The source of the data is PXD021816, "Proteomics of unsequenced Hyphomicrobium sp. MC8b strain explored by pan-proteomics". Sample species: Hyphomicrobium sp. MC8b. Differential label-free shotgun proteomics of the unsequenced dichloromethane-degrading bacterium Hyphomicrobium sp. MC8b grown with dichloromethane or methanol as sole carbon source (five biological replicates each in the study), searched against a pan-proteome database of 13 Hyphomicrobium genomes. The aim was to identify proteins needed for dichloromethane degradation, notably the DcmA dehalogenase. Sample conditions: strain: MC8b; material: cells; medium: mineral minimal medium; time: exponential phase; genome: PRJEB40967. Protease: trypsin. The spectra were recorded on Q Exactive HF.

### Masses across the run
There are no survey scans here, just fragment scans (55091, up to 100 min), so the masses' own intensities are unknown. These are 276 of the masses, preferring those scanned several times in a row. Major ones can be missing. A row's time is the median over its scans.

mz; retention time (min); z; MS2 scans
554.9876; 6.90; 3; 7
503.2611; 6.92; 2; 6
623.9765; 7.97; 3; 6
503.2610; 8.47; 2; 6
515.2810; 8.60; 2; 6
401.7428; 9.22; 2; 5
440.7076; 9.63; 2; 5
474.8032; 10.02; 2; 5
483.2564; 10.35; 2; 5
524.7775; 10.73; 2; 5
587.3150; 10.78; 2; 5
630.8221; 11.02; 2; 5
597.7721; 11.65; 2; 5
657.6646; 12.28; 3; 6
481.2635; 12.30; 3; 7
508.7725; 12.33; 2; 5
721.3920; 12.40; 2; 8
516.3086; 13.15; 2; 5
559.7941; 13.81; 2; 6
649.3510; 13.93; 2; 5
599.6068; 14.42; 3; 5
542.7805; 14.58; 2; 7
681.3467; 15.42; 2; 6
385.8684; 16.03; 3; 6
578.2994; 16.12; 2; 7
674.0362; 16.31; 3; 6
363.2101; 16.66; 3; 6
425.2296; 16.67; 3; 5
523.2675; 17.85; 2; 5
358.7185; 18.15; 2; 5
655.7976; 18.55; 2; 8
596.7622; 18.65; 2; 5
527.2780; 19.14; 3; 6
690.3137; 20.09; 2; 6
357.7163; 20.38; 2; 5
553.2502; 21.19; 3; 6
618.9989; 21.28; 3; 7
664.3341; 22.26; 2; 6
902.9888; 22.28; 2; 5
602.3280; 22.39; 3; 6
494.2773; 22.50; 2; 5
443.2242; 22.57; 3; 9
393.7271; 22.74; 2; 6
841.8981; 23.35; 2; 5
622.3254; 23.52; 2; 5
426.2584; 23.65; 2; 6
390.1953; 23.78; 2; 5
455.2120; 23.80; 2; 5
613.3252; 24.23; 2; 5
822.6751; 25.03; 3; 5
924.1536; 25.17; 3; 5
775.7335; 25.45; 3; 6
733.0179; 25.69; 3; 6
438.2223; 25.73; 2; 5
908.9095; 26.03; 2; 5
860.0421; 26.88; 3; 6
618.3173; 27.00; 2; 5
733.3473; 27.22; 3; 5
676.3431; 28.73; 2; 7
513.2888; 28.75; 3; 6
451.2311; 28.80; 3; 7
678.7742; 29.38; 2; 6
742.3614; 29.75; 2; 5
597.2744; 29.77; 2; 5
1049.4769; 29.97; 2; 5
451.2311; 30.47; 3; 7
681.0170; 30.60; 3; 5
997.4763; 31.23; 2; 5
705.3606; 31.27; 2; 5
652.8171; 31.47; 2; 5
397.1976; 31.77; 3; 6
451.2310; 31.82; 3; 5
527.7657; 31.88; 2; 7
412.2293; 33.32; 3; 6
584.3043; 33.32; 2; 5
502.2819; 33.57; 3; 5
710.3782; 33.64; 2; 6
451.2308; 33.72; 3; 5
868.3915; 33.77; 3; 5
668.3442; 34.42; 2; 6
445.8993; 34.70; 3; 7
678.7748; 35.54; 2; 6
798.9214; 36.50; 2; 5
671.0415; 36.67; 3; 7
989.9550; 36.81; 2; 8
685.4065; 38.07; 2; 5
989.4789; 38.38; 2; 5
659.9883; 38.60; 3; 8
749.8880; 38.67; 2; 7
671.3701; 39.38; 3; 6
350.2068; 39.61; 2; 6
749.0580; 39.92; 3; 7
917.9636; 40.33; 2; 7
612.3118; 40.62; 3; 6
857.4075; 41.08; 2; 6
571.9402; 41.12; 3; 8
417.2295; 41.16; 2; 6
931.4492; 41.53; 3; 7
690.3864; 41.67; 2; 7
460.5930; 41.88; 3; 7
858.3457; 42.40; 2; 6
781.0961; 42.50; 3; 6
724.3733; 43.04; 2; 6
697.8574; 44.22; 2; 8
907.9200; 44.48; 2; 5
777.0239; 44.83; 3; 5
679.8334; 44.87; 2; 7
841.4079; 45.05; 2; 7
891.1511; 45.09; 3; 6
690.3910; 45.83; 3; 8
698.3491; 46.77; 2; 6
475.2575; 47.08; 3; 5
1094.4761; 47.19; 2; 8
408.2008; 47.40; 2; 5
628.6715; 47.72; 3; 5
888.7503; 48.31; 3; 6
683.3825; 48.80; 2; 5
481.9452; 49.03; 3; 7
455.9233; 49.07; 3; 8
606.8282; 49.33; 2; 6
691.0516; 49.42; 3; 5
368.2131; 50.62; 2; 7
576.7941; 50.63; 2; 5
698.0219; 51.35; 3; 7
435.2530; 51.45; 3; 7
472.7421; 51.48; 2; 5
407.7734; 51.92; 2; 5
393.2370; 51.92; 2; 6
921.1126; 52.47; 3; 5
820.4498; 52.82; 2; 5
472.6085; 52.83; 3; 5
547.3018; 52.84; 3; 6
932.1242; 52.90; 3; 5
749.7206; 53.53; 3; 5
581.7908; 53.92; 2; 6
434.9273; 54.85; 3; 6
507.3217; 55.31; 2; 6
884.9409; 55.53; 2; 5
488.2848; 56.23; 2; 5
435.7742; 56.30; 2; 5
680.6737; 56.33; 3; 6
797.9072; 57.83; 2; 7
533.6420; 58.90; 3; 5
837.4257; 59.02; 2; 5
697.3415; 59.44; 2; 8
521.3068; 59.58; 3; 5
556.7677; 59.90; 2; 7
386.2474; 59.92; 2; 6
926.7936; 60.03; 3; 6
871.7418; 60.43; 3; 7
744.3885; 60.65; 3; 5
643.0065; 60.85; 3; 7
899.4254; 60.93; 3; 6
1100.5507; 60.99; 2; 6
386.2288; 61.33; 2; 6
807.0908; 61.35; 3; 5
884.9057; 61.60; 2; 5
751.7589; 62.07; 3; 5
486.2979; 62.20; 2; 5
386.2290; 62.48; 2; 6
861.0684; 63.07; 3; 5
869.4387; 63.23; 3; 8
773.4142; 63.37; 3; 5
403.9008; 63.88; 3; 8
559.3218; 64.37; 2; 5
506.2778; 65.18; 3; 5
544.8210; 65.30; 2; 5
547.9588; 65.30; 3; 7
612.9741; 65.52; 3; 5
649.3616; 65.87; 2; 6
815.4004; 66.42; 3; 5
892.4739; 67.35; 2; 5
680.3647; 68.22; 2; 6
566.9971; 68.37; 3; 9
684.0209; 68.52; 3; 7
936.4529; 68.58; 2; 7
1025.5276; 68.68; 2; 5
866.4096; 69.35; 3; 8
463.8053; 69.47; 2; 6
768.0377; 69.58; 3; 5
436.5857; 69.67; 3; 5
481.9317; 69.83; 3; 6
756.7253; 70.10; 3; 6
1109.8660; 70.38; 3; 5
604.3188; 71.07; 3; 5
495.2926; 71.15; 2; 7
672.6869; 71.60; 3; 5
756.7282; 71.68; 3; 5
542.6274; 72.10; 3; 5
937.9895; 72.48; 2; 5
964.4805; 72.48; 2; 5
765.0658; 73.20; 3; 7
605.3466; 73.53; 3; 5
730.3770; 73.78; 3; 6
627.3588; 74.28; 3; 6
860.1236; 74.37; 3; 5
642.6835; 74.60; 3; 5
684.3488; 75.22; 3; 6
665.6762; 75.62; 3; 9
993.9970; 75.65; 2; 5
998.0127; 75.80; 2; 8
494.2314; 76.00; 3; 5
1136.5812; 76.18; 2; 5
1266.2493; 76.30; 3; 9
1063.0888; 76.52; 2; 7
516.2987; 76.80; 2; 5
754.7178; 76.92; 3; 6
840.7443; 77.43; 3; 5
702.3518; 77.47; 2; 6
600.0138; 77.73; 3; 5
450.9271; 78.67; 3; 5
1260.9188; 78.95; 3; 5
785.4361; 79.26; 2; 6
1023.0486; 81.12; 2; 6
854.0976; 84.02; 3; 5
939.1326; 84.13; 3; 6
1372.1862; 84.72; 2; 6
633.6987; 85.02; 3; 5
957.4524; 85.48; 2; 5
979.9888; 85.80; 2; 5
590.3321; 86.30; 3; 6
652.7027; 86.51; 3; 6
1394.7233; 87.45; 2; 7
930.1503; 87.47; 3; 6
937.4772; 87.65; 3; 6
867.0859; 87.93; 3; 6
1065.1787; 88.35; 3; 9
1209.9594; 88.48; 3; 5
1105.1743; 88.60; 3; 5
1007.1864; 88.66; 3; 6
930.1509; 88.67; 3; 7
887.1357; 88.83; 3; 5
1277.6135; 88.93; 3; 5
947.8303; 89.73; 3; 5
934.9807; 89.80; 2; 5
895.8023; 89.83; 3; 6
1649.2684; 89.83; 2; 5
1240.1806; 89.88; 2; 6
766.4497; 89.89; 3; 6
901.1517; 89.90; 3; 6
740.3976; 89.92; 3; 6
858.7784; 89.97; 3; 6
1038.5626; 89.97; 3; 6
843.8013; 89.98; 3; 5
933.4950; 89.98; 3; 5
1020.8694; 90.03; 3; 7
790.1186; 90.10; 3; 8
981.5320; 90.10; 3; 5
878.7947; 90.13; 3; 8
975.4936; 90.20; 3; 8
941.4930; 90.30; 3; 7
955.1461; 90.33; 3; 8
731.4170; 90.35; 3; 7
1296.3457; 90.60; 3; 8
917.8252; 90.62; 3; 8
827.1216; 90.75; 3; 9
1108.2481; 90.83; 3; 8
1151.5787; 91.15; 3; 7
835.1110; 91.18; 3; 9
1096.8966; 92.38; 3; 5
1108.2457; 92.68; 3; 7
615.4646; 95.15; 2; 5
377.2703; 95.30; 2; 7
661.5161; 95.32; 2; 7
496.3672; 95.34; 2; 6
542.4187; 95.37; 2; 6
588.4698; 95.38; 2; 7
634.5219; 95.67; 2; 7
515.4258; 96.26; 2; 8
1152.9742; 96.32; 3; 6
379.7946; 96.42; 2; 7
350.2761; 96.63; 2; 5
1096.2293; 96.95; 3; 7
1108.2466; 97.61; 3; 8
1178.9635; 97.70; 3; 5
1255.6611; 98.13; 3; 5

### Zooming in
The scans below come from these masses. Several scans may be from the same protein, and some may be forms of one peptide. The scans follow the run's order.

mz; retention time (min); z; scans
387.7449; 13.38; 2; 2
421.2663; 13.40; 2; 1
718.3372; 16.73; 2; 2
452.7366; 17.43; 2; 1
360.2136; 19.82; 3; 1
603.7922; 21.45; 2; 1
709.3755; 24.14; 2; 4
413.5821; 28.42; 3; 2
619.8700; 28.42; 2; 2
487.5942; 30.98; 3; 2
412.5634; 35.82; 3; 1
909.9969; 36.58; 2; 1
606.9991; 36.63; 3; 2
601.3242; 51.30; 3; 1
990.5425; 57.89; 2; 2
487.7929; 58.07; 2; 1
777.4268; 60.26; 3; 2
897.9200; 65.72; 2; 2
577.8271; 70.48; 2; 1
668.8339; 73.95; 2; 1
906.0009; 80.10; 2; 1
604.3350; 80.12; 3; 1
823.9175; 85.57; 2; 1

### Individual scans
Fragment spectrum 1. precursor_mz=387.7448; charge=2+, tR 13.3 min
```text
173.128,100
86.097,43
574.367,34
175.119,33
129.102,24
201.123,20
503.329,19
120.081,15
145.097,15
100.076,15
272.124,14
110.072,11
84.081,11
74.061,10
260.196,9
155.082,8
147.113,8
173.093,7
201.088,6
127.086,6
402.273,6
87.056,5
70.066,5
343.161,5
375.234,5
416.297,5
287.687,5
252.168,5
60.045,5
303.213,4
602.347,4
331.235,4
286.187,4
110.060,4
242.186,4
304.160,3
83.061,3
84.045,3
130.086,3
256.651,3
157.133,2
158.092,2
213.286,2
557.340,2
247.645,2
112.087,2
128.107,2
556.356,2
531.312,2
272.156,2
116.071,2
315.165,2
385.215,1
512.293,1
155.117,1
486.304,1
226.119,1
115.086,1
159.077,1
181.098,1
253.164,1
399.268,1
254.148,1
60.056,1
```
Shortlist:
1. SLASLKR, 85%
2. none of these, 15%
Peak labels: y1 = 175.119 | y2 = 303.213 | y3 = 416.297 | y4 = 503.329 | y4(2+) = 252.168 | y5 = 574.367 | y5(2+) = 287.687 | b2 = 201.123 | b3 = 272.156 | y1-NH3 = 158.092 | y2-NH3 = 286.187 | y3-NH3 = 399.268 | y4-NH3 = 486.304 | y5-H2O = 556.356 | y5-NH3 = 557.340 | b3-H2O = 254.148 | a1 = 60.045 | a2 = 173.128 | internal AS = 159.077 | internal LK = 242.186 | Imm-K-NH3 = 84.081 | Imm-L/I = 86.097 | Imm-R-NH3 = 112.087

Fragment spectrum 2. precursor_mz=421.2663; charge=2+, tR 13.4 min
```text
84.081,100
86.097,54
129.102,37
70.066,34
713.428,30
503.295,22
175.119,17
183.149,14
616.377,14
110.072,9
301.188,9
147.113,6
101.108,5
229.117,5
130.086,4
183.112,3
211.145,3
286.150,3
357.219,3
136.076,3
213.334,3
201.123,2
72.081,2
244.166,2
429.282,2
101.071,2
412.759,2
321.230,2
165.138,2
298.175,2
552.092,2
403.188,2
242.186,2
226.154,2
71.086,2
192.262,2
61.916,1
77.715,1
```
Shortlist:
1. KPLSLQR, 90%
Peak labels: y1 = 175.119 | y4 = 503.295 | y5 = 616.377 | y6 = 713.428 | y6(2+) = 357.219 | b2 = 226.154 | y2-NH3 = 286.150 | b3-H2O = 321.230 | a1 = 101.108 | internal LS-H2O = 183.112 | internal PL-CO = 183.149 | internal LS = 201.123 | internal PL = 211.145 | internal PLS = 298.175 | Imm-P = 70.066 | Imm-K-NH3 = 84.081 | Imm-L/I = 86.097 | Imm-Q = 101.071

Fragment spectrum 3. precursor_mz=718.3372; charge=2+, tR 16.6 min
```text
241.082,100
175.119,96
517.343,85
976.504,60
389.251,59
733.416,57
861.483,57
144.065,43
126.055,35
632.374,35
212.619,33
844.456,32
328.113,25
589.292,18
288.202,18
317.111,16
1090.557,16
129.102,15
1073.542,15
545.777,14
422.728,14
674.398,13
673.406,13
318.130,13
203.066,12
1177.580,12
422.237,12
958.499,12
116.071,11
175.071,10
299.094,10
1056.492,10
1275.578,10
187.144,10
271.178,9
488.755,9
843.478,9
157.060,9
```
Shortlist:
1. [+42.0106]-TDSNDQTDKTIR, 99%
Peak labels: y1 = 175.119 | y2 = 288.202 | y3 = 389.251 | y4 = 517.343 | y5 = 632.374 | y6 = 733.416 | y7 = 861.483 | y8 = 976.504 | y8(2+) = 488.755 | y9 = 1090.557 | y9(2+) = 545.777 | y10 = 1177.580 | y10(2+) = 589.292 | b1 = 144.065 | y2-NH3 = 271.178 | y7-NH3 = 844.456 | y7-H2O(2+) = 422.237 | y7-NH3(2+) = 422.728 | y8-H2O = 958.499 | y11-NH3 = 1275.578 | b2-H2O = 241.082 | b3-H2O = 328.113 | a1 = 116.071 | a3 = 318.130 | internal DS-CO = 175.071 | internal DS = 203.066 | internal DSN = 317.111

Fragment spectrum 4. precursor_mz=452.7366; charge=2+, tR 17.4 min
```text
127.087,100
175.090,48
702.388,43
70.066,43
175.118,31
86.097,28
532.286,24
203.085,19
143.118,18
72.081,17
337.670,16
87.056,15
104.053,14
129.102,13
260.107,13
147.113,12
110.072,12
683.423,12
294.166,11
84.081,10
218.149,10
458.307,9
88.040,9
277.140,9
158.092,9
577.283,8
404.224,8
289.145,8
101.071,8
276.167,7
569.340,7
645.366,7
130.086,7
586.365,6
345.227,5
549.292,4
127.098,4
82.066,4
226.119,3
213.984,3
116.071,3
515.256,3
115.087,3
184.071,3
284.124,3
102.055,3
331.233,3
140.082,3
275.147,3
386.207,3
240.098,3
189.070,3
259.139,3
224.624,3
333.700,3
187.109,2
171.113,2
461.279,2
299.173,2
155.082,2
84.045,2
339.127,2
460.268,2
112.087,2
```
Shortlist:
1. AMGIQQTR, 99%
Peak labels: y1 = 175.118 | y2 = 276.167 | y3 = 404.224 | y4 = 532.286 | y5 = 645.366 | y6 = 702.388 | b2 = 203.085 | b3 = 260.107 | y1-NH3 = 158.092 | y2-NH3 = 259.139 | y4-NH3 = 515.256 | a2 = 175.090 | internal GIQ = 299.173 | Imm-Q-NH3 = 84.045 | Imm-L/I = 86.097 | Imm-Q = 101.071 | Imm-M = 104.053 | Imm-R-NH3 = 112.087

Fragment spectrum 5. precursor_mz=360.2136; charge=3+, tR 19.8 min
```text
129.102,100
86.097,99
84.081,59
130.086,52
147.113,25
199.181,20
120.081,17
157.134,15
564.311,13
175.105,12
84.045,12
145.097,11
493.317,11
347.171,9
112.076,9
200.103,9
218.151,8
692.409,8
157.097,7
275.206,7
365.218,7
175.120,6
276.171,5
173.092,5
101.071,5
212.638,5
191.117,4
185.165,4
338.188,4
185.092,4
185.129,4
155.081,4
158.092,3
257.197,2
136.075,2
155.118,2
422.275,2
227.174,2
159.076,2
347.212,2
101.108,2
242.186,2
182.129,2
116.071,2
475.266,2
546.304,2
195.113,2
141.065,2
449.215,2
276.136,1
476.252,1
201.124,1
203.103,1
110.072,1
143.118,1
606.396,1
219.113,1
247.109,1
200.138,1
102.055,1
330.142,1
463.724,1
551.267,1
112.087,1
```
Shortlist:
1. KQEKSLFAK, 50%
2. none of these, 50%
Peak labels: y1 = 147.113 | y2 = 218.151 | y3 = 365.218 | y6(2+) = 347.212 | y1-H2O = 129.102 | y1-NH3 = 130.086 | y2-H2O = 200.138 | y2-NH3 = 201.124 | b2-H2O(2+) = 120.081 | b3-NH3(2+) = 185.092 | a1 = 101.108 | Imm-E-H2O = 84.045 | Imm-K-NH3 = 84.081 | Imm-L/I = 86.097 | Imm-Q = 101.071 | Imm-E = 102.055

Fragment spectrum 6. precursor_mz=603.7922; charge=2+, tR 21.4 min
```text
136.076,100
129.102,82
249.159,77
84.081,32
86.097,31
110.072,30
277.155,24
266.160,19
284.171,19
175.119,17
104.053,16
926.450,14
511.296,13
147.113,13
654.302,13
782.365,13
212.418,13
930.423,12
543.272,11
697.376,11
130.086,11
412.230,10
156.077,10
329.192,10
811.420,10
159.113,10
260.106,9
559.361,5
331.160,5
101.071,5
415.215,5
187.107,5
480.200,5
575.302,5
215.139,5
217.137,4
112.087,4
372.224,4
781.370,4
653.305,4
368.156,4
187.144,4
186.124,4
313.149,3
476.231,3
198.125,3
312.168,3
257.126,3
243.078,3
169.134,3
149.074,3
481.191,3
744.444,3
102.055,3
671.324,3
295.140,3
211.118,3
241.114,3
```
Shortlist:
1. YLMQQGAMHK, 99%
Peak labels: y1 = 147.113 | y2 = 284.171 | y3 = 415.215 | y5 = 543.272 | y6 = 671.324 | y8 = 930.423 | b2 = 277.155 | y1-H2O = 129.102 | y1-NH3 = 130.086 | y2-H2O = 266.160 | y6-NH3 = 654.302 | y7-NH3 = 782.365 | a2 = 249.159 | internal QQ = 257.126 | internal MQ = 260.106 | Imm-K-NH3 = 84.081 | Imm-L/I = 86.097 | Imm-Q = 101.071 | Imm-M = 104.053 | Imm-H = 110.072 | Imm-Y = 136.076

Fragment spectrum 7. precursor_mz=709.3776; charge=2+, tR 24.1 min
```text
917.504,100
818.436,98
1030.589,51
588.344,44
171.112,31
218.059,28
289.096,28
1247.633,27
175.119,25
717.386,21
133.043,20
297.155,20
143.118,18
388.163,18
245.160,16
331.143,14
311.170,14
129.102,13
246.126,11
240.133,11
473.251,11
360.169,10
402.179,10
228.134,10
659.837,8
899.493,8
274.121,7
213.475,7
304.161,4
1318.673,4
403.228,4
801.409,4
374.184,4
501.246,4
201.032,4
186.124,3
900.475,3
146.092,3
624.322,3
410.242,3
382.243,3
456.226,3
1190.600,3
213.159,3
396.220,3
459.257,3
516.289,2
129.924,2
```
Shortlist:
1. VAGC[+71.0371]VVTEGKVER, 75%
2. none of these, 25%
Peak labels: y1 = 175.119 | y2 = 304.161 | y3 = 403.228 | y5 = 588.344 | y6 = 717.386 | y7 = 818.436 | y8 = 917.504 | y8(2+) = 459.257 | y10 = 1190.600 | y11 = 1247.633 | y11(2+) = 624.322 | y12 = 1318.673 | y12(2+) = 659.837 | b2 = 171.112 | b3 = 228.134 | b4 = 402.179 | b5 = 501.246 | y7-NH3 = 801.409 | y8-H2O = 899.493 | y8-NH3 = 900.475 | a2 = 143.118 | a4 = 374.184 | a5 = 473.251 | internal GK = 186.124 | internal C[+71.0371]V-CO = 246.126 | internal C[+71.0371]V = 274.121 | internal GC[+71.0371]V = 331.143

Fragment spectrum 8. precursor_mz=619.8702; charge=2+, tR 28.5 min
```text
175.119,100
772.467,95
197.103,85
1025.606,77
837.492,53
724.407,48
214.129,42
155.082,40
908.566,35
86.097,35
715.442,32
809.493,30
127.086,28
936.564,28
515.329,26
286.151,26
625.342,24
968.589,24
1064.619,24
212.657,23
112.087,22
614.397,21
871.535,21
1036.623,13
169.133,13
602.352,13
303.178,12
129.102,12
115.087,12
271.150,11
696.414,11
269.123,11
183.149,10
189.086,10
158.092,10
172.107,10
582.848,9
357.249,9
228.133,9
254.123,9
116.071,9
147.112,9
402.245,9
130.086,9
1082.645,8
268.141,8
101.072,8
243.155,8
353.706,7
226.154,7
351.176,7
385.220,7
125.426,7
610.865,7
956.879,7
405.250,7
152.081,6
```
Shortlist:
1. GRGPVGTVLVQR, 99%
Peak labels: y1 = 175.119 | y2 = 303.178 | y3 = 402.245 | y4 = 515.329 | y5 = 614.397 | y6 = 715.442 | y7 = 772.467 | y8 = 871.535 | y9 = 968.589 | y10 = 1025.606 | b2 = 214.129 | b3 = 271.150 | b7 = 625.342 | b8 = 724.407 | b9 = 837.492 | b10 = 936.564 | b11 = 1064.619 | y1-NH3 = 158.092 | y2-NH3 = 286.151 | y3-NH3 = 385.220 | y11-NH3(2+) = 582.848 | b2-NH3 = 197.103 | b3-NH3 = 254.123 | b4-NH3 = 351.176 | b8-H2O(2+) = 353.706 | a3 = 243.155 | a8 = 696.414 | a9 = 809.493 | a10 = 908.566 | a11 = 1036.623 | parent-H2O(2+) = 610.865 | internal GP-CO = 127.086 | internal GP = 155.082 | internal VQ = 228.133 | Imm-L/I = 86.097 | Imm-Q = 101.072 | Imm-R-NH3 = 112.087

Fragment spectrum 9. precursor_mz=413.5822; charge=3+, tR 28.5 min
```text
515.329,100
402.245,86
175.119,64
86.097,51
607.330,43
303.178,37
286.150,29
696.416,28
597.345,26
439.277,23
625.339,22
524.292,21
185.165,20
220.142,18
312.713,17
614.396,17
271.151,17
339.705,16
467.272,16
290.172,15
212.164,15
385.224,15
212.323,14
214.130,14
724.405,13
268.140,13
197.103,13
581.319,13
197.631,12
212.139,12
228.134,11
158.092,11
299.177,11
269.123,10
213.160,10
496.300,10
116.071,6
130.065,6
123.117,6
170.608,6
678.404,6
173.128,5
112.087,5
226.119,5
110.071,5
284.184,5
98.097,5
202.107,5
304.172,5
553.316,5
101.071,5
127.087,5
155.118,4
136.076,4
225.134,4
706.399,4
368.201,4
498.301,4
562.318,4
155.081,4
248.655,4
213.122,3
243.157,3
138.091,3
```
Same neutral mass as scan 8, in a different charge state and at about the same time. The peaks in common include scan 8's b3, b7, b8, y1, y2, y3, y4 and y5.
Shortlist:
1. GRGPVGTVLVQR, 99%
Peak labels: y1 = 175.119 | y2 = 303.178 | y3 = 402.245 | y4 = 515.329 | y5 = 614.396 | b2 = 214.130 | b3 = 271.151 | b4 = 368.201 | b5 = 467.272 | b6 = 524.292 | b7 = 625.339 | b8 = 724.405 | y1-NH3 = 158.092 | y2-NH3 = 286.150 | y4-NH3 = 498.301 | b2-NH3 = 197.103 | b5-H2O(2+) = 225.134 | b7-H2O = 607.330 | b7-H2O(2+) = 304.172 | b8-H2O = 706.399 | a3 = 243.157 | a5 = 439.277 | a6 = 496.300 | a7 = 597.345 | a8 = 696.416 | internal GP-CO = 127.087 | internal GP = 155.081 | internal VL-CO = 185.165 | internal VL = 213.160 | internal VQ = 228.134 | Imm-L/I = 86.097 | Imm-Q = 101.071 | Imm-R-NH3 = 112.087

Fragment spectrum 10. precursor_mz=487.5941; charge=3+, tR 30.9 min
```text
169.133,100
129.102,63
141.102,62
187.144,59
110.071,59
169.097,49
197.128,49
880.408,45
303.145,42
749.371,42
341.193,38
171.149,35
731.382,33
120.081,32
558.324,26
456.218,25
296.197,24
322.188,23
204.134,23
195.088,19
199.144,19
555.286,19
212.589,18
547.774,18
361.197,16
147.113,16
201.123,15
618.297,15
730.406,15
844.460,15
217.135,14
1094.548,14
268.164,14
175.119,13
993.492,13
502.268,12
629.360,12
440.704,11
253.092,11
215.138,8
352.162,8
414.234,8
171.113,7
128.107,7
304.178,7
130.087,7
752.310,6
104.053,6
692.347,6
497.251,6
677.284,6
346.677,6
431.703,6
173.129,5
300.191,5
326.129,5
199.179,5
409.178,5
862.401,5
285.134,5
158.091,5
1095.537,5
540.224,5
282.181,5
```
Shortlist:
1. APVVTIMGHVDHGK, 99%
Peak labels: y1 = 147.113 | y2 = 204.134 | y3 = 341.193 | y4 = 456.218 | y5 = 555.286 | y6 = 692.347 | y6(2+) = 346.677 | y7 = 749.371 | y8 = 880.408 | y8(2+) = 440.704 | y9 = 993.492 | y9(2+) = 497.251 | y10 = 1094.548 | y10(2+) = 547.774 | b2 = 169.097 | b3 = 268.164 | y1-H2O = 129.102 | y1-NH3 = 130.087 | y8-H2O = 862.401 | y8-H2O(2+) = 431.703 | a2 = 141.102 | internal VVT-H2O = 282.181 | internal PVV = 296.197 | internal VVT = 300.191 | internal MGH = 326.129 | internal HVD = 352.162 | Imm-M = 104.053 | Imm-H = 110.071

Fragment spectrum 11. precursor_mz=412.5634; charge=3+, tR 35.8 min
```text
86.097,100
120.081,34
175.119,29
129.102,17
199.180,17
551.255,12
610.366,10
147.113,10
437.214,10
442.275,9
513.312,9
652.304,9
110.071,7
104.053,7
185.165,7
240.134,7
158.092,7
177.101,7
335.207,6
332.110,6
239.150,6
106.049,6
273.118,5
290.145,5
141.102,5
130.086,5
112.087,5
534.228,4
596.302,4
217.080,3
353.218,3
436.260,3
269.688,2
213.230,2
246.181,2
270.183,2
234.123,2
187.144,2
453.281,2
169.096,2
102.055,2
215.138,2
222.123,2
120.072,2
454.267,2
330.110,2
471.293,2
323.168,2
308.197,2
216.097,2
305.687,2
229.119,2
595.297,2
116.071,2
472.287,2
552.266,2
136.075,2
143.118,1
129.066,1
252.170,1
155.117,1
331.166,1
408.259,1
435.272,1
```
Shortlist:
1. QKLTITNFDR, 99%
Peak labels: y1 = 175.119 | y2 = 290.145 | y3 = 437.214 | y4 = 551.255 | y5 = 652.304 | b4 = 471.293 | y1-NH3 = 158.092 | y2-NH3 = 273.118 | y4-NH3 = 534.228 | b2-H2O = 239.150 | b2-NH3 = 240.134 | b2-H2O(2+) = 120.081 | b3-NH3 = 353.218 | b4-H2O = 453.281 | b4-NH3 = 454.267 | internal LT-CO = 187.144 | internal LT = 215.138 | internal TN = 216.097 | Imm-L/I = 86.097 | Imm-R-NH3 = 112.087

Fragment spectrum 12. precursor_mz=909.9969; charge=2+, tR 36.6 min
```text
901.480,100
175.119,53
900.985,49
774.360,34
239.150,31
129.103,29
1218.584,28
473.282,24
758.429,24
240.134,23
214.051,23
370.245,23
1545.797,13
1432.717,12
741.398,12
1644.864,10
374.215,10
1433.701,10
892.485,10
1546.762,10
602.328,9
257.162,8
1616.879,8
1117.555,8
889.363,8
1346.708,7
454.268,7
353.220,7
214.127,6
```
Shortlist:
1. QKLTITNFDREAQVR, 99%
Peak labels: y1 = 175.119 | y4 = 473.282 | y5 = 602.328 | y6 = 758.429 | b2 = 257.162 | b3 = 370.245 | b11 = 1346.708 | b13 = 1545.797 | b14 = 1644.864 | y6-NH3 = 741.398 | y9-NH3 = 1117.555 | y10-NH3 = 1218.584 | y12-NH3 = 1432.717 | b2-H2O = 239.150 | b2-NH3 = 240.134 | b3-NH3 = 353.220 | b4-NH3 = 454.268 | a14 = 1616.879 | parent-H2O(2+) = 900.985 | parent-NH3(2+) = 901.480

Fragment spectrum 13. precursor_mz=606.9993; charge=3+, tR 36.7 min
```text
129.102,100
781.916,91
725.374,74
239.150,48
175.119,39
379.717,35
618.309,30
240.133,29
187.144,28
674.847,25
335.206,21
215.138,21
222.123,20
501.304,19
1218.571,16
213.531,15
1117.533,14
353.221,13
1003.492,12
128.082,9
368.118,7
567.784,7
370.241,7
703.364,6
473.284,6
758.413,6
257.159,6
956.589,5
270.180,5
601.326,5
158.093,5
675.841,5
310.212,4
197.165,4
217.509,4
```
Same neutral mass as scan 12, in a different charge state and at about the same time. Shared peaks include scan 12's b2, b3, y1, y4 and y6.
Shortlist:
1. QKLTITNFDREAQVR, 99%
Peak labels: y1 = 175.119 | y4 = 473.284 | y6 = 758.413 | y6(2+) = 379.717 | y9(2+) = 567.784 | y10(2+) = 618.309 | y11(2+) = 674.847 | y12(2+) = 725.374 | y13(2+) = 781.916 | b2 = 257.159 | b3 = 370.241 | y1-NH3 = 158.093 | y8-NH3 = 1003.492 | y9-NH3 = 1117.533 | y10-NH3 = 1218.571 | b2-H2O = 239.150 | b2-NH3 = 240.133 | b3-NH3 = 353.221 | parent-NH3(3+) = 601.326 | internal LT-CO = 187.144 | internal LT = 215.138

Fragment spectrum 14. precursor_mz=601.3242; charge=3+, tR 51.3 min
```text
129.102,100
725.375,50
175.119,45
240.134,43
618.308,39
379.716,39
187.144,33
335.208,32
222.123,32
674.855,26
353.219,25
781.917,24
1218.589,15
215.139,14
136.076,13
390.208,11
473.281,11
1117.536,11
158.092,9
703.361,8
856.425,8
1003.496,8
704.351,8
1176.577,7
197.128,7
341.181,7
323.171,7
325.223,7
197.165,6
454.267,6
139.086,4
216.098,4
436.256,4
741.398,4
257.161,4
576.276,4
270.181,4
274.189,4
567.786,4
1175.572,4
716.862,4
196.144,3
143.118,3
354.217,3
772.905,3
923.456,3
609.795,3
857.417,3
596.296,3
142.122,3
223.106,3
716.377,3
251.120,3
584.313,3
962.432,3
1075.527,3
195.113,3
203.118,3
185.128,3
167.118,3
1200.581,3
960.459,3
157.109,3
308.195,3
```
Against scan 13, this peptide measures about 17.03 Da lighter. Shared peaks include scan 13's y1, y4, y6(2+), y9(2+), y10(2+), y11(2+), y12(2+) and y13(2+). Shifted by that mass: that scan's b2 to 240.134, b3 to 353.219.
Shortlist:
1. [-17.0265]-QKLTITNFDREAQVR, 99%
Peak labels: y1 = 175.119 | y2 = 274.189 | y4 = 473.281 | y6(2+) = 379.716 | y9(2+) = 567.786 | y10(2+) = 618.308 | y11(2+) = 674.855 | y12(2+) = 725.375 | y13(2+) = 781.917 | b2 = 240.134 | b3 = 353.219 | b4 = 454.267 | y1-H2O = 157.109 | y1-NH3 = 158.092 | y2-NH3 = 257.161 | y5-H2O = 584.313 | y6-NH3 = 741.398 | y7-NH3 = 856.425 | y8-NH3 = 1003.496 | y9-NH3 = 1117.536 | y10-NH3 = 1218.589 | y10-NH3(2+) = 609.795 | y12-H2O(2+) = 716.377 | y12-NH3(2+) = 716.862 | y13-H2O(2+) = 772.905 | b2-H2O = 222.123 | b2-NH3 = 223.106 | b3-H2O = 335.208 | b4-H2O = 436.256 | a3 = 325.223 | internal LT-CO = 187.144 | internal LT-H2O = 197.128 | internal LT = 215.139 | internal TN = 216.098

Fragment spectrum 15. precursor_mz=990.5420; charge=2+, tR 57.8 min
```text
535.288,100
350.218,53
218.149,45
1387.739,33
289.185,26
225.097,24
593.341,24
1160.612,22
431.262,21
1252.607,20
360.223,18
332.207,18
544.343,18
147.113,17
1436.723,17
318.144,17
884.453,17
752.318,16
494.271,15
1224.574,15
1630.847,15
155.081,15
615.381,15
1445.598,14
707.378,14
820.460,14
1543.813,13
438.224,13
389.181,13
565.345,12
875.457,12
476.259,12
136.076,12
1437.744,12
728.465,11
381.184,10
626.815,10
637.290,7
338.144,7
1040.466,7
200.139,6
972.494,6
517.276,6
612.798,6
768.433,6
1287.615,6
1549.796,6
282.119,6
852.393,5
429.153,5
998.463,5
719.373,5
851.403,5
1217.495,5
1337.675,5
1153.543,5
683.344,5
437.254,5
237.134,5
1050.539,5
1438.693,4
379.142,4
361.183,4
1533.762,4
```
Shortlist:
1. LVHSGVGGITESDIALAAAAK, 99%
Peak labels: y1 = 147.113 | y2 = 218.149 | y3 = 289.185 | y4 = 360.223 | y5 = 431.262 | y6 = 544.343 | y7 = 615.381 | y8 = 728.465 | y12 = 1160.612 | y15 = 1387.739 | y17 = 1543.813 | y18 = 1630.847 | y19(2+) = 884.453 | b3 = 350.218 | b4 = 437.254 | b5 = 494.271 | b6 = 593.341 | b8 = 707.378 | b9 = 820.460 | b11 = 1050.539 | b13 = 1252.607 | b13(2+) = 626.815 | b14(2+) = 683.344 | b15 = 1436.723 | b16 = 1549.796 | y2-H2O = 200.139 | y19-H2O(2+) = 875.457 | b3-H2O = 332.207 | b5-H2O = 476.259 | a6 = 565.345 | internal HS = 225.097 | internal VH = 237.134 | internal HSG = 282.119 | internal VHSG = 381.184

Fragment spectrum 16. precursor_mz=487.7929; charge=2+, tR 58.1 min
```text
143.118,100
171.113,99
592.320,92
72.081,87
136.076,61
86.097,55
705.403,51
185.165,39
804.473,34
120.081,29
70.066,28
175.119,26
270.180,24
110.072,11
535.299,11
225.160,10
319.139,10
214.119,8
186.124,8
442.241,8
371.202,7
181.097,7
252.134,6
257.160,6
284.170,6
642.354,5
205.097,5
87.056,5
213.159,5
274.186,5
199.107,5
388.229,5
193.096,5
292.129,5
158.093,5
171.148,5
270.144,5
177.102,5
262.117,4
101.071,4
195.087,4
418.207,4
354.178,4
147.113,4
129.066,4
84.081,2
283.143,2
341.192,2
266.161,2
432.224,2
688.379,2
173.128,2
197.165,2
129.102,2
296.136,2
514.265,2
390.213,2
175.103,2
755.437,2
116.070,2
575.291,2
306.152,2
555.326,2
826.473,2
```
Shortlist:
1. AVVIGFNVR, 99%
Peak labels: y1 = 175.119 | y2 = 274.186 | y3 = 388.229 | y4 = 535.299 | y5 = 592.320 | y6 = 705.403 | y7 = 804.473 | b2 = 171.113 | b3 = 270.180 | y1-NH3 = 158.093 | y2-NH3 = 257.160 | y3-NH3 = 371.202 | y5-NH3 = 575.291 | y6-NH3 = 688.379 | a2 = 143.118 | internal GF-CO = 177.102 | internal VI-CO = 185.165 | internal NV-CO = 186.124 | internal GF = 205.097 | internal VI = 213.159 | internal NV = 214.119 | internal FN = 262.117 | internal GFN = 319.139 | internal GFNV = 418.207 | internal IGFN = 432.224 | Imm-V = 72.081 | Imm-L/I = 86.097 | Imm-N = 87.056 | Imm-F = 120.081

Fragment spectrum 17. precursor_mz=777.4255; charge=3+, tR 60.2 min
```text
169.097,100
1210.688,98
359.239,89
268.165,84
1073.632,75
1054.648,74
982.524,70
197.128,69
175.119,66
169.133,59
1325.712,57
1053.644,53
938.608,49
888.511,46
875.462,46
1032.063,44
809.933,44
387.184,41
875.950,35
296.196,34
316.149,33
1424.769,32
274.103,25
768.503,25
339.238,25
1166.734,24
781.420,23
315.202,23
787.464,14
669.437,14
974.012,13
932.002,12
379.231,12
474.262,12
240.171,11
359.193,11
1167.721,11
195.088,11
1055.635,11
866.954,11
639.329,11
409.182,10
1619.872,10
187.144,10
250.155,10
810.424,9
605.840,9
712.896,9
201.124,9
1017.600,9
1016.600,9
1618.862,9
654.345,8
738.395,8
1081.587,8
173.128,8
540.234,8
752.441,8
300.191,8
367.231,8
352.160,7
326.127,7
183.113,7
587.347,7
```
Compared with scan 10, this peptide measures about 869.49 Da heavier. The peaks in common include scan 10's b2 and b3. Shifted by that mass: that scan's y1 to 1016.600 (y9 here), y2 to 1073.632 (y10 here), y3 to 1210.688 (y11 here), y4 to 1325.712 (y12 here), y5 to 1424.769 (y13 here).
Shortlist:
1. APVVTIMGHVDHGKTSLLDAIR, 99%
Peak labels: y1 = 175.119 | y3 = 359.239 | y4 = 474.262 | y5 = 587.347 | y7 = 787.464 | y8 = 888.511 | y9 = 1016.600 | y10 = 1073.632 | y11 = 1210.688 | y11(2+) = 605.840 | y12 = 1325.712 | y13 = 1424.769 | y13(2+) = 712.896 | y14(2+) = 781.420 | y15 = 1618.862 | y15(2+) = 809.933 | y16(2+) = 875.462 | y17(2+) = 932.002 | y18(2+) = 982.524 | y19(2+) = 1032.063 | y20(2+) = 1081.587 | b2 = 169.097 | b3 = 268.165 | b4 = 367.231 | y10-H2O = 1055.635 | y12-H2O(2+) = 654.345 | y16-NH3(2+) = 866.954 | y18-NH3(2+) = 974.012 | b3-H2O = 250.155 | a3 = 240.171 | a4 = 339.238 | internal PV-CO = 169.133 | internal VT-CO = 173.128 | internal VT-H2O = 183.113 | internal GH = 195.088 | internal PV = 197.128 | internal VT = 201.124 | internal PVV = 296.196 | internal VVT = 300.191 | internal MGH = 326.127 | internal HVD = 352.160 | internal GHVD = 409.182 | y9 isotope = 1017.600 | y15 isotope = 1619.872

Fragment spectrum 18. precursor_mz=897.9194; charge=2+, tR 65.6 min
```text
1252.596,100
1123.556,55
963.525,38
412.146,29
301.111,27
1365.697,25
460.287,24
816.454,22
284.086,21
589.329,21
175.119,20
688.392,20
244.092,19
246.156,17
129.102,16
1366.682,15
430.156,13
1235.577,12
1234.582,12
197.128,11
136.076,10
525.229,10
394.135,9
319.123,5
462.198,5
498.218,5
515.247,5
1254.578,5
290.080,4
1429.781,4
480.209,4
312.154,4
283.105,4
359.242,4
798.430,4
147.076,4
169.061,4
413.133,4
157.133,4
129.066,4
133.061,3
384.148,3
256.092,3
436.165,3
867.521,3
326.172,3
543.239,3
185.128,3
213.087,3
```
Shortlist:
1. EGDQIEC[+57.0215]FQVETIAR, 99%
Peak labels: y1 = 175.119 | y2 = 246.156 | y3 = 359.242 | y4 = 460.287 | y5 = 589.329 | y6 = 688.392 | y7 = 816.454 | y8 = 963.525 | y9 = 1123.556 | y10 = 1252.596 | b4 = 430.156 | b5 = 543.239 | y10-H2O = 1234.582 | y10-NH3 = 1235.577 | b2-H2O = 169.061 | b3-H2O = 284.086 | b4-H2O = 412.146 | b4-NH3 = 413.133 | b5-H2O = 525.229 | a5 = 515.247 | internal IA-CO = 157.133 | internal IA = 185.128 | internal DQ = 244.092 | internal EC[+57.0215] = 290.080 | internal GDQ = 301.111 | internal C[+57.0215]FQ = 436.165

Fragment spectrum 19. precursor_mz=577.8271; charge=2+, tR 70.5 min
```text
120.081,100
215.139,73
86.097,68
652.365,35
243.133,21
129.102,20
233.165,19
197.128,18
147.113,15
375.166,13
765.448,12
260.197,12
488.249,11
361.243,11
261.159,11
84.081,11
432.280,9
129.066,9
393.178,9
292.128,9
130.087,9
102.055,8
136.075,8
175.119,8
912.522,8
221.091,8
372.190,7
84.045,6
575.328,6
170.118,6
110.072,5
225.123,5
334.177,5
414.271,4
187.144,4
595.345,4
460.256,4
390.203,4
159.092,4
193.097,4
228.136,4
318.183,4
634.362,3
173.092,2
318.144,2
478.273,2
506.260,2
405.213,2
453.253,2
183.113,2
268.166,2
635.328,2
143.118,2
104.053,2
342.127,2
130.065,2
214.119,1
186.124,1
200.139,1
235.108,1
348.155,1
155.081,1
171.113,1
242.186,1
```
Shortlist:
1. EIFLGYATIK, 99%
Peak labels: y1 = 147.113 | y2 = 260.197 | y3 = 361.243 | y4 = 432.280 | y5 = 595.345 | y6 = 652.365 | y7 = 765.448 | y8 = 912.522 | b2 = 243.133 | b3 = 390.203 | y1-H2O = 129.102 | y1-NH3 = 130.087 | y2-H2O = 242.186 | y4-H2O = 414.271 | y6-H2O = 634.362 | b2-H2O = 225.123 | b3-H2O = 372.190 | a1 = 102.055 | a2 = 215.139 | internal LG-CO = 143.118 | internal AT-H2O = 155.081 | internal LG = 171.113 | internal AT = 173.092 | internal GY-CO = 193.097 | internal GY = 221.091 | internal IF-CO = 233.165 | internal YA = 235.108 | internal IF = 261.159 | internal GYA = 292.128 | internal FLG = 318.183 | internal LGY = 334.177 | internal GYAT = 393.178 | internal LGYA = 405.213 | Imm-E-H2O = 84.045 | Imm-K-NH3 = 84.081 | Imm-L/I = 86.097 | Imm-F = 120.081 | Imm-Y = 136.075

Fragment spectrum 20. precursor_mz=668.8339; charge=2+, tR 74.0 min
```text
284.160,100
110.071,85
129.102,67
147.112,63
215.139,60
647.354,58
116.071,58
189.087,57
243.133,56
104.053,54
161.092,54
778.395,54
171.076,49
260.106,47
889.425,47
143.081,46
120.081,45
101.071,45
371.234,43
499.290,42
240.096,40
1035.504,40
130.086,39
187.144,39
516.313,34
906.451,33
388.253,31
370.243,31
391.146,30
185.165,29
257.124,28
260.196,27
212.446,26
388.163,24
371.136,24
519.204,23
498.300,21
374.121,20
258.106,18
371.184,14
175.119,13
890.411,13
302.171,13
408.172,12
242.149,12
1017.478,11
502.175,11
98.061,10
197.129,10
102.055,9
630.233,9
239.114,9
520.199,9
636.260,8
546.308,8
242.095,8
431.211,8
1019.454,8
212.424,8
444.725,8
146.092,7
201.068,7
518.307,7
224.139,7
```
Shortlist:
1. STLEQMMQQLK, 99%
Peak labels: y1 = 147.112 | y2 = 260.196 | y3 = 388.253 | y4 = 516.313 | y5 = 647.354 | y6 = 778.395 | y7 = 906.451 | y8 = 1035.504 | b2 = 189.087 | b3 = 302.171 | b4 = 431.211 | y1-H2O = 129.102 | y1-NH3 = 130.086 | y3-H2O = 370.243 | y4-H2O = 498.300 | y4-NH3 = 499.290 | y7-NH3 = 889.425 | y8-H2O = 1017.478 | b2-H2O = 171.076 | b3-H2O = 284.160 | a2 = 161.092 | internal TL-CO = 187.144 | internal TL-H2O = 197.129 | internal TL = 215.139 | internal EQ-H2O = 240.096 | internal QL = 242.149 | internal LE = 243.133 | internal QQ = 257.124 | internal EQ = 258.106 | internal QM = 260.106 | internal MQQ = 388.163 | internal QMM = 391.146 | internal QMMQ = 519.204 | Imm-Q = 101.071 | Imm-E = 102.055 | Imm-M = 104.053

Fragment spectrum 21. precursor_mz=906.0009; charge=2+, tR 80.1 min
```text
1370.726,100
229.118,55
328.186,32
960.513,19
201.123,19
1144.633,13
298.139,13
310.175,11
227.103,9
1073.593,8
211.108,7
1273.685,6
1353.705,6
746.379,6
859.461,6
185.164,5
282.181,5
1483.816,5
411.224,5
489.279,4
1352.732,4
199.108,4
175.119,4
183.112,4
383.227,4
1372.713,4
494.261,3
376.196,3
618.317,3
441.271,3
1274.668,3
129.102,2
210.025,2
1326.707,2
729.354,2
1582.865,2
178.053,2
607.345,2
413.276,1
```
Shortlist:
1. EVVIPEAITIQELSNR, 99%
Peak labels: y1 = 175.119 | y3 = 376.196 | y4 = 489.279 | y5 = 618.317 | y6 = 746.379 | y7 = 859.461 | y8 = 960.513 | y9 = 1073.593 | y10 = 1144.633 | y11 = 1273.685 | y12 = 1370.726 | y13 = 1483.816 | y14 = 1582.865 | b2 = 229.118 | b3 = 328.186 | b4 = 441.271 | y6-NH3 = 729.354 | y12-H2O = 1352.732 | y12-NH3 = 1353.705 | b2-H2O = 211.108 | b3-H2O = 310.175 | a2 = 201.123 | a4 = 413.276 | internal PE-CO = 199.108 | internal PE = 227.103 | internal PEA = 298.139 | internal IPEA = 411.224

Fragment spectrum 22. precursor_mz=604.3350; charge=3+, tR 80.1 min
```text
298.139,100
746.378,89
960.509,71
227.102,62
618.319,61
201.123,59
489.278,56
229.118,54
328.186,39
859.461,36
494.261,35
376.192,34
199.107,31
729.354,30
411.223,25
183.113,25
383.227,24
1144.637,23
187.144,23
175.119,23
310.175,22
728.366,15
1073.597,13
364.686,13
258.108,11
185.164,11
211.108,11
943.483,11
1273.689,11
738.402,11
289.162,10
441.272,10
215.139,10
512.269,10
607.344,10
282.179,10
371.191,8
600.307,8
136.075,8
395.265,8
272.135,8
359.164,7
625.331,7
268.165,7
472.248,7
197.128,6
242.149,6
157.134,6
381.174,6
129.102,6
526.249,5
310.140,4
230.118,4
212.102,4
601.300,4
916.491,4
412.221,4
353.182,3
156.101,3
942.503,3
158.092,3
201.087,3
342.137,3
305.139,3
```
Same neutral mass as scan 21, in a different charge state and at about the same time. Recurring here: that scan's y3, y4, y5, y6, y7, y8, y9 and y10.
Shortlist:
1. EVVIPEAITIQELSNR, 99%
Peak labels: y1 = 175.119 | y2 = 289.162 | y3 = 376.192 | y4 = 489.278 | y5 = 618.319 | y6 = 746.378 | y7 = 859.461 | y8 = 960.509 | y9 = 1073.597 | y10 = 1144.637 | b2 = 229.118 | b3 = 328.186 | b4 = 441.272 | b7 = 738.402 | y1-NH3 = 158.092 | y2-NH3 = 272.135 | y3-NH3 = 359.164 | y4-NH3 = 472.248 | y5-H2O = 600.307 | y5-NH3 = 601.300 | y6-H2O = 728.366 | y6-NH3 = 729.354 | y6-H2O(2+) = 364.686 | y8-H2O = 942.503 | y8-NH3 = 943.483 | b2-H2O = 211.108 | b3-H2O = 310.175 | a2 = 201.123 | internal IT-CO = 187.144 | internal IT-H2O = 197.128 | internal PE-CO = 199.107 | internal EA = 201.087 | internal IT = 215.139 | internal PE = 227.102 | internal IQ = 242.149 | internal QE = 258.108 | internal PEA = 298.139 | internal IQE-H2O = 353.182 | internal IQE = 371.191 | internal IPEA = 411.223 | internal PEAIT = 512.269

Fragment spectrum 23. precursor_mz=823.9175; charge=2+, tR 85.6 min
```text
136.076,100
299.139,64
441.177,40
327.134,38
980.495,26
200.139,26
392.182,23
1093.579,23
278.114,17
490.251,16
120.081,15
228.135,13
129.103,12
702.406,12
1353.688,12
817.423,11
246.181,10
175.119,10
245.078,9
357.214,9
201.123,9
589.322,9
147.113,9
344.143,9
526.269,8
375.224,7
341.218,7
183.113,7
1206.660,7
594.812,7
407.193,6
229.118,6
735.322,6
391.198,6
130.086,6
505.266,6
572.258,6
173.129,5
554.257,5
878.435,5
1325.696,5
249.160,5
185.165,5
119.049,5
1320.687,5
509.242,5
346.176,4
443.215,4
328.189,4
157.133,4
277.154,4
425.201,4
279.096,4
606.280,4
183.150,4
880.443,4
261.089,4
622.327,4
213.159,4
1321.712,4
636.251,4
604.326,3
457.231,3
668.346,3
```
Shortlist:
1. YYNIIYDLVDEVK, 99%
Peak labels: y1 = 147.113 | y2 = 246.181 | y3 = 375.224 | y4 = 490.251 | y5 = 589.322 | y6 = 702.406 | y7 = 817.423 | y8 = 980.495 | y9 = 1093.579 | y10 = 1206.660 | b2 = 327.134 | b3 = 441.177 | b4 = 554.257 | y1-H2O = 129.103 | y1-NH3 = 130.086 | y3-H2O = 357.214 | a2 = 299.139 | a4 = 526.269 | internal LV-CO = 185.165 | internal NI-CO = 200.139 | internal DL-CO = 201.123 | internal LV = 213.159 | internal NI = 228.135 | internal DL = 229.118 | internal DE = 245.078 | internal IY-CO = 249.160 | internal IY = 277.154 | internal YN = 278.114 | internal YD = 279.096 | internal DLV = 328.189 | internal NII = 341.218 | internal VDE = 344.143 | internal YNI = 391.198 | internal IYD = 392.182 | internal DLVD = 443.215 | internal LVDE = 457.231 | internal IIYD = 505.266 | Imm-Y = 136.076

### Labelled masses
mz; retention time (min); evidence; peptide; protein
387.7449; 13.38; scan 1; SLASLKR; infB
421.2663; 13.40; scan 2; KPLSLQR; infB
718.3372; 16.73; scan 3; [+42.0106]-TDSNDQTDKTIR; infB
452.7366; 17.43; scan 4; AMGIQQTR; a variant or close relative of infB
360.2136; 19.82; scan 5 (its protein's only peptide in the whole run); KQEKSLFAK (only a guess); histidine kinase (N0B7U8), if the peptide is right (rests on one peptide)
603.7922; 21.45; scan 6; YLMQQGAMHK; infB
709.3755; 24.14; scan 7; VAGC[+71.0371]VVTEGKVER (uncertain); a variant or close relative of infB, if the peptide is right
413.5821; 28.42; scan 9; GRGPVGTVLVQR; infB
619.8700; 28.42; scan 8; GRGPVGTVLVQR; infB
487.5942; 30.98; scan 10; APVVTIMGHVDHGK; infB
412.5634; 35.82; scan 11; QKLTITNFDR; infB
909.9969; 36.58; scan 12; QKLTITNFDREAQVR; infB
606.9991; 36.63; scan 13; QKLTITNFDREAQVR; infB
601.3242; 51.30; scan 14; [-17.0265]-QKLTITNFDREAQVR; infB
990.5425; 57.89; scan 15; LVHSGVGGITESDIALAAAAK; a variant or close relative of infB
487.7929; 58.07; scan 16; AVVIGFNVR; infB
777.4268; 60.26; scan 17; APVVTIMGHVDHGKTSLLDAIR; infB
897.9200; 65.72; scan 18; EGDQIEC[+57.0215]FQVETIAR; infB
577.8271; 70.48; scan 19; EIFLGYATIK; a variant or close relative of infB
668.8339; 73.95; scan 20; STLEQMMQQLK; infB
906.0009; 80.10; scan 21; EVVIPEAITIQELSNR; infB
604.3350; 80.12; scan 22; EVVIPEAITIQELSNR; infB
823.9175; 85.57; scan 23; YYNIIYDLVDEVK; infB

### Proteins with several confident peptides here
- Scans 1, 2, 3, 4, 6, 8, 9, 10, 11, 12, 13, 14, 15, 16, 17, 18, 19, 20, 21, 22 and 23: 17 peptides of Translation initiation factor IF-2 (infB, N0B8Q3, Hyphomicrobium denitrificans) or of its close relatives. Scan 7 may belong here too.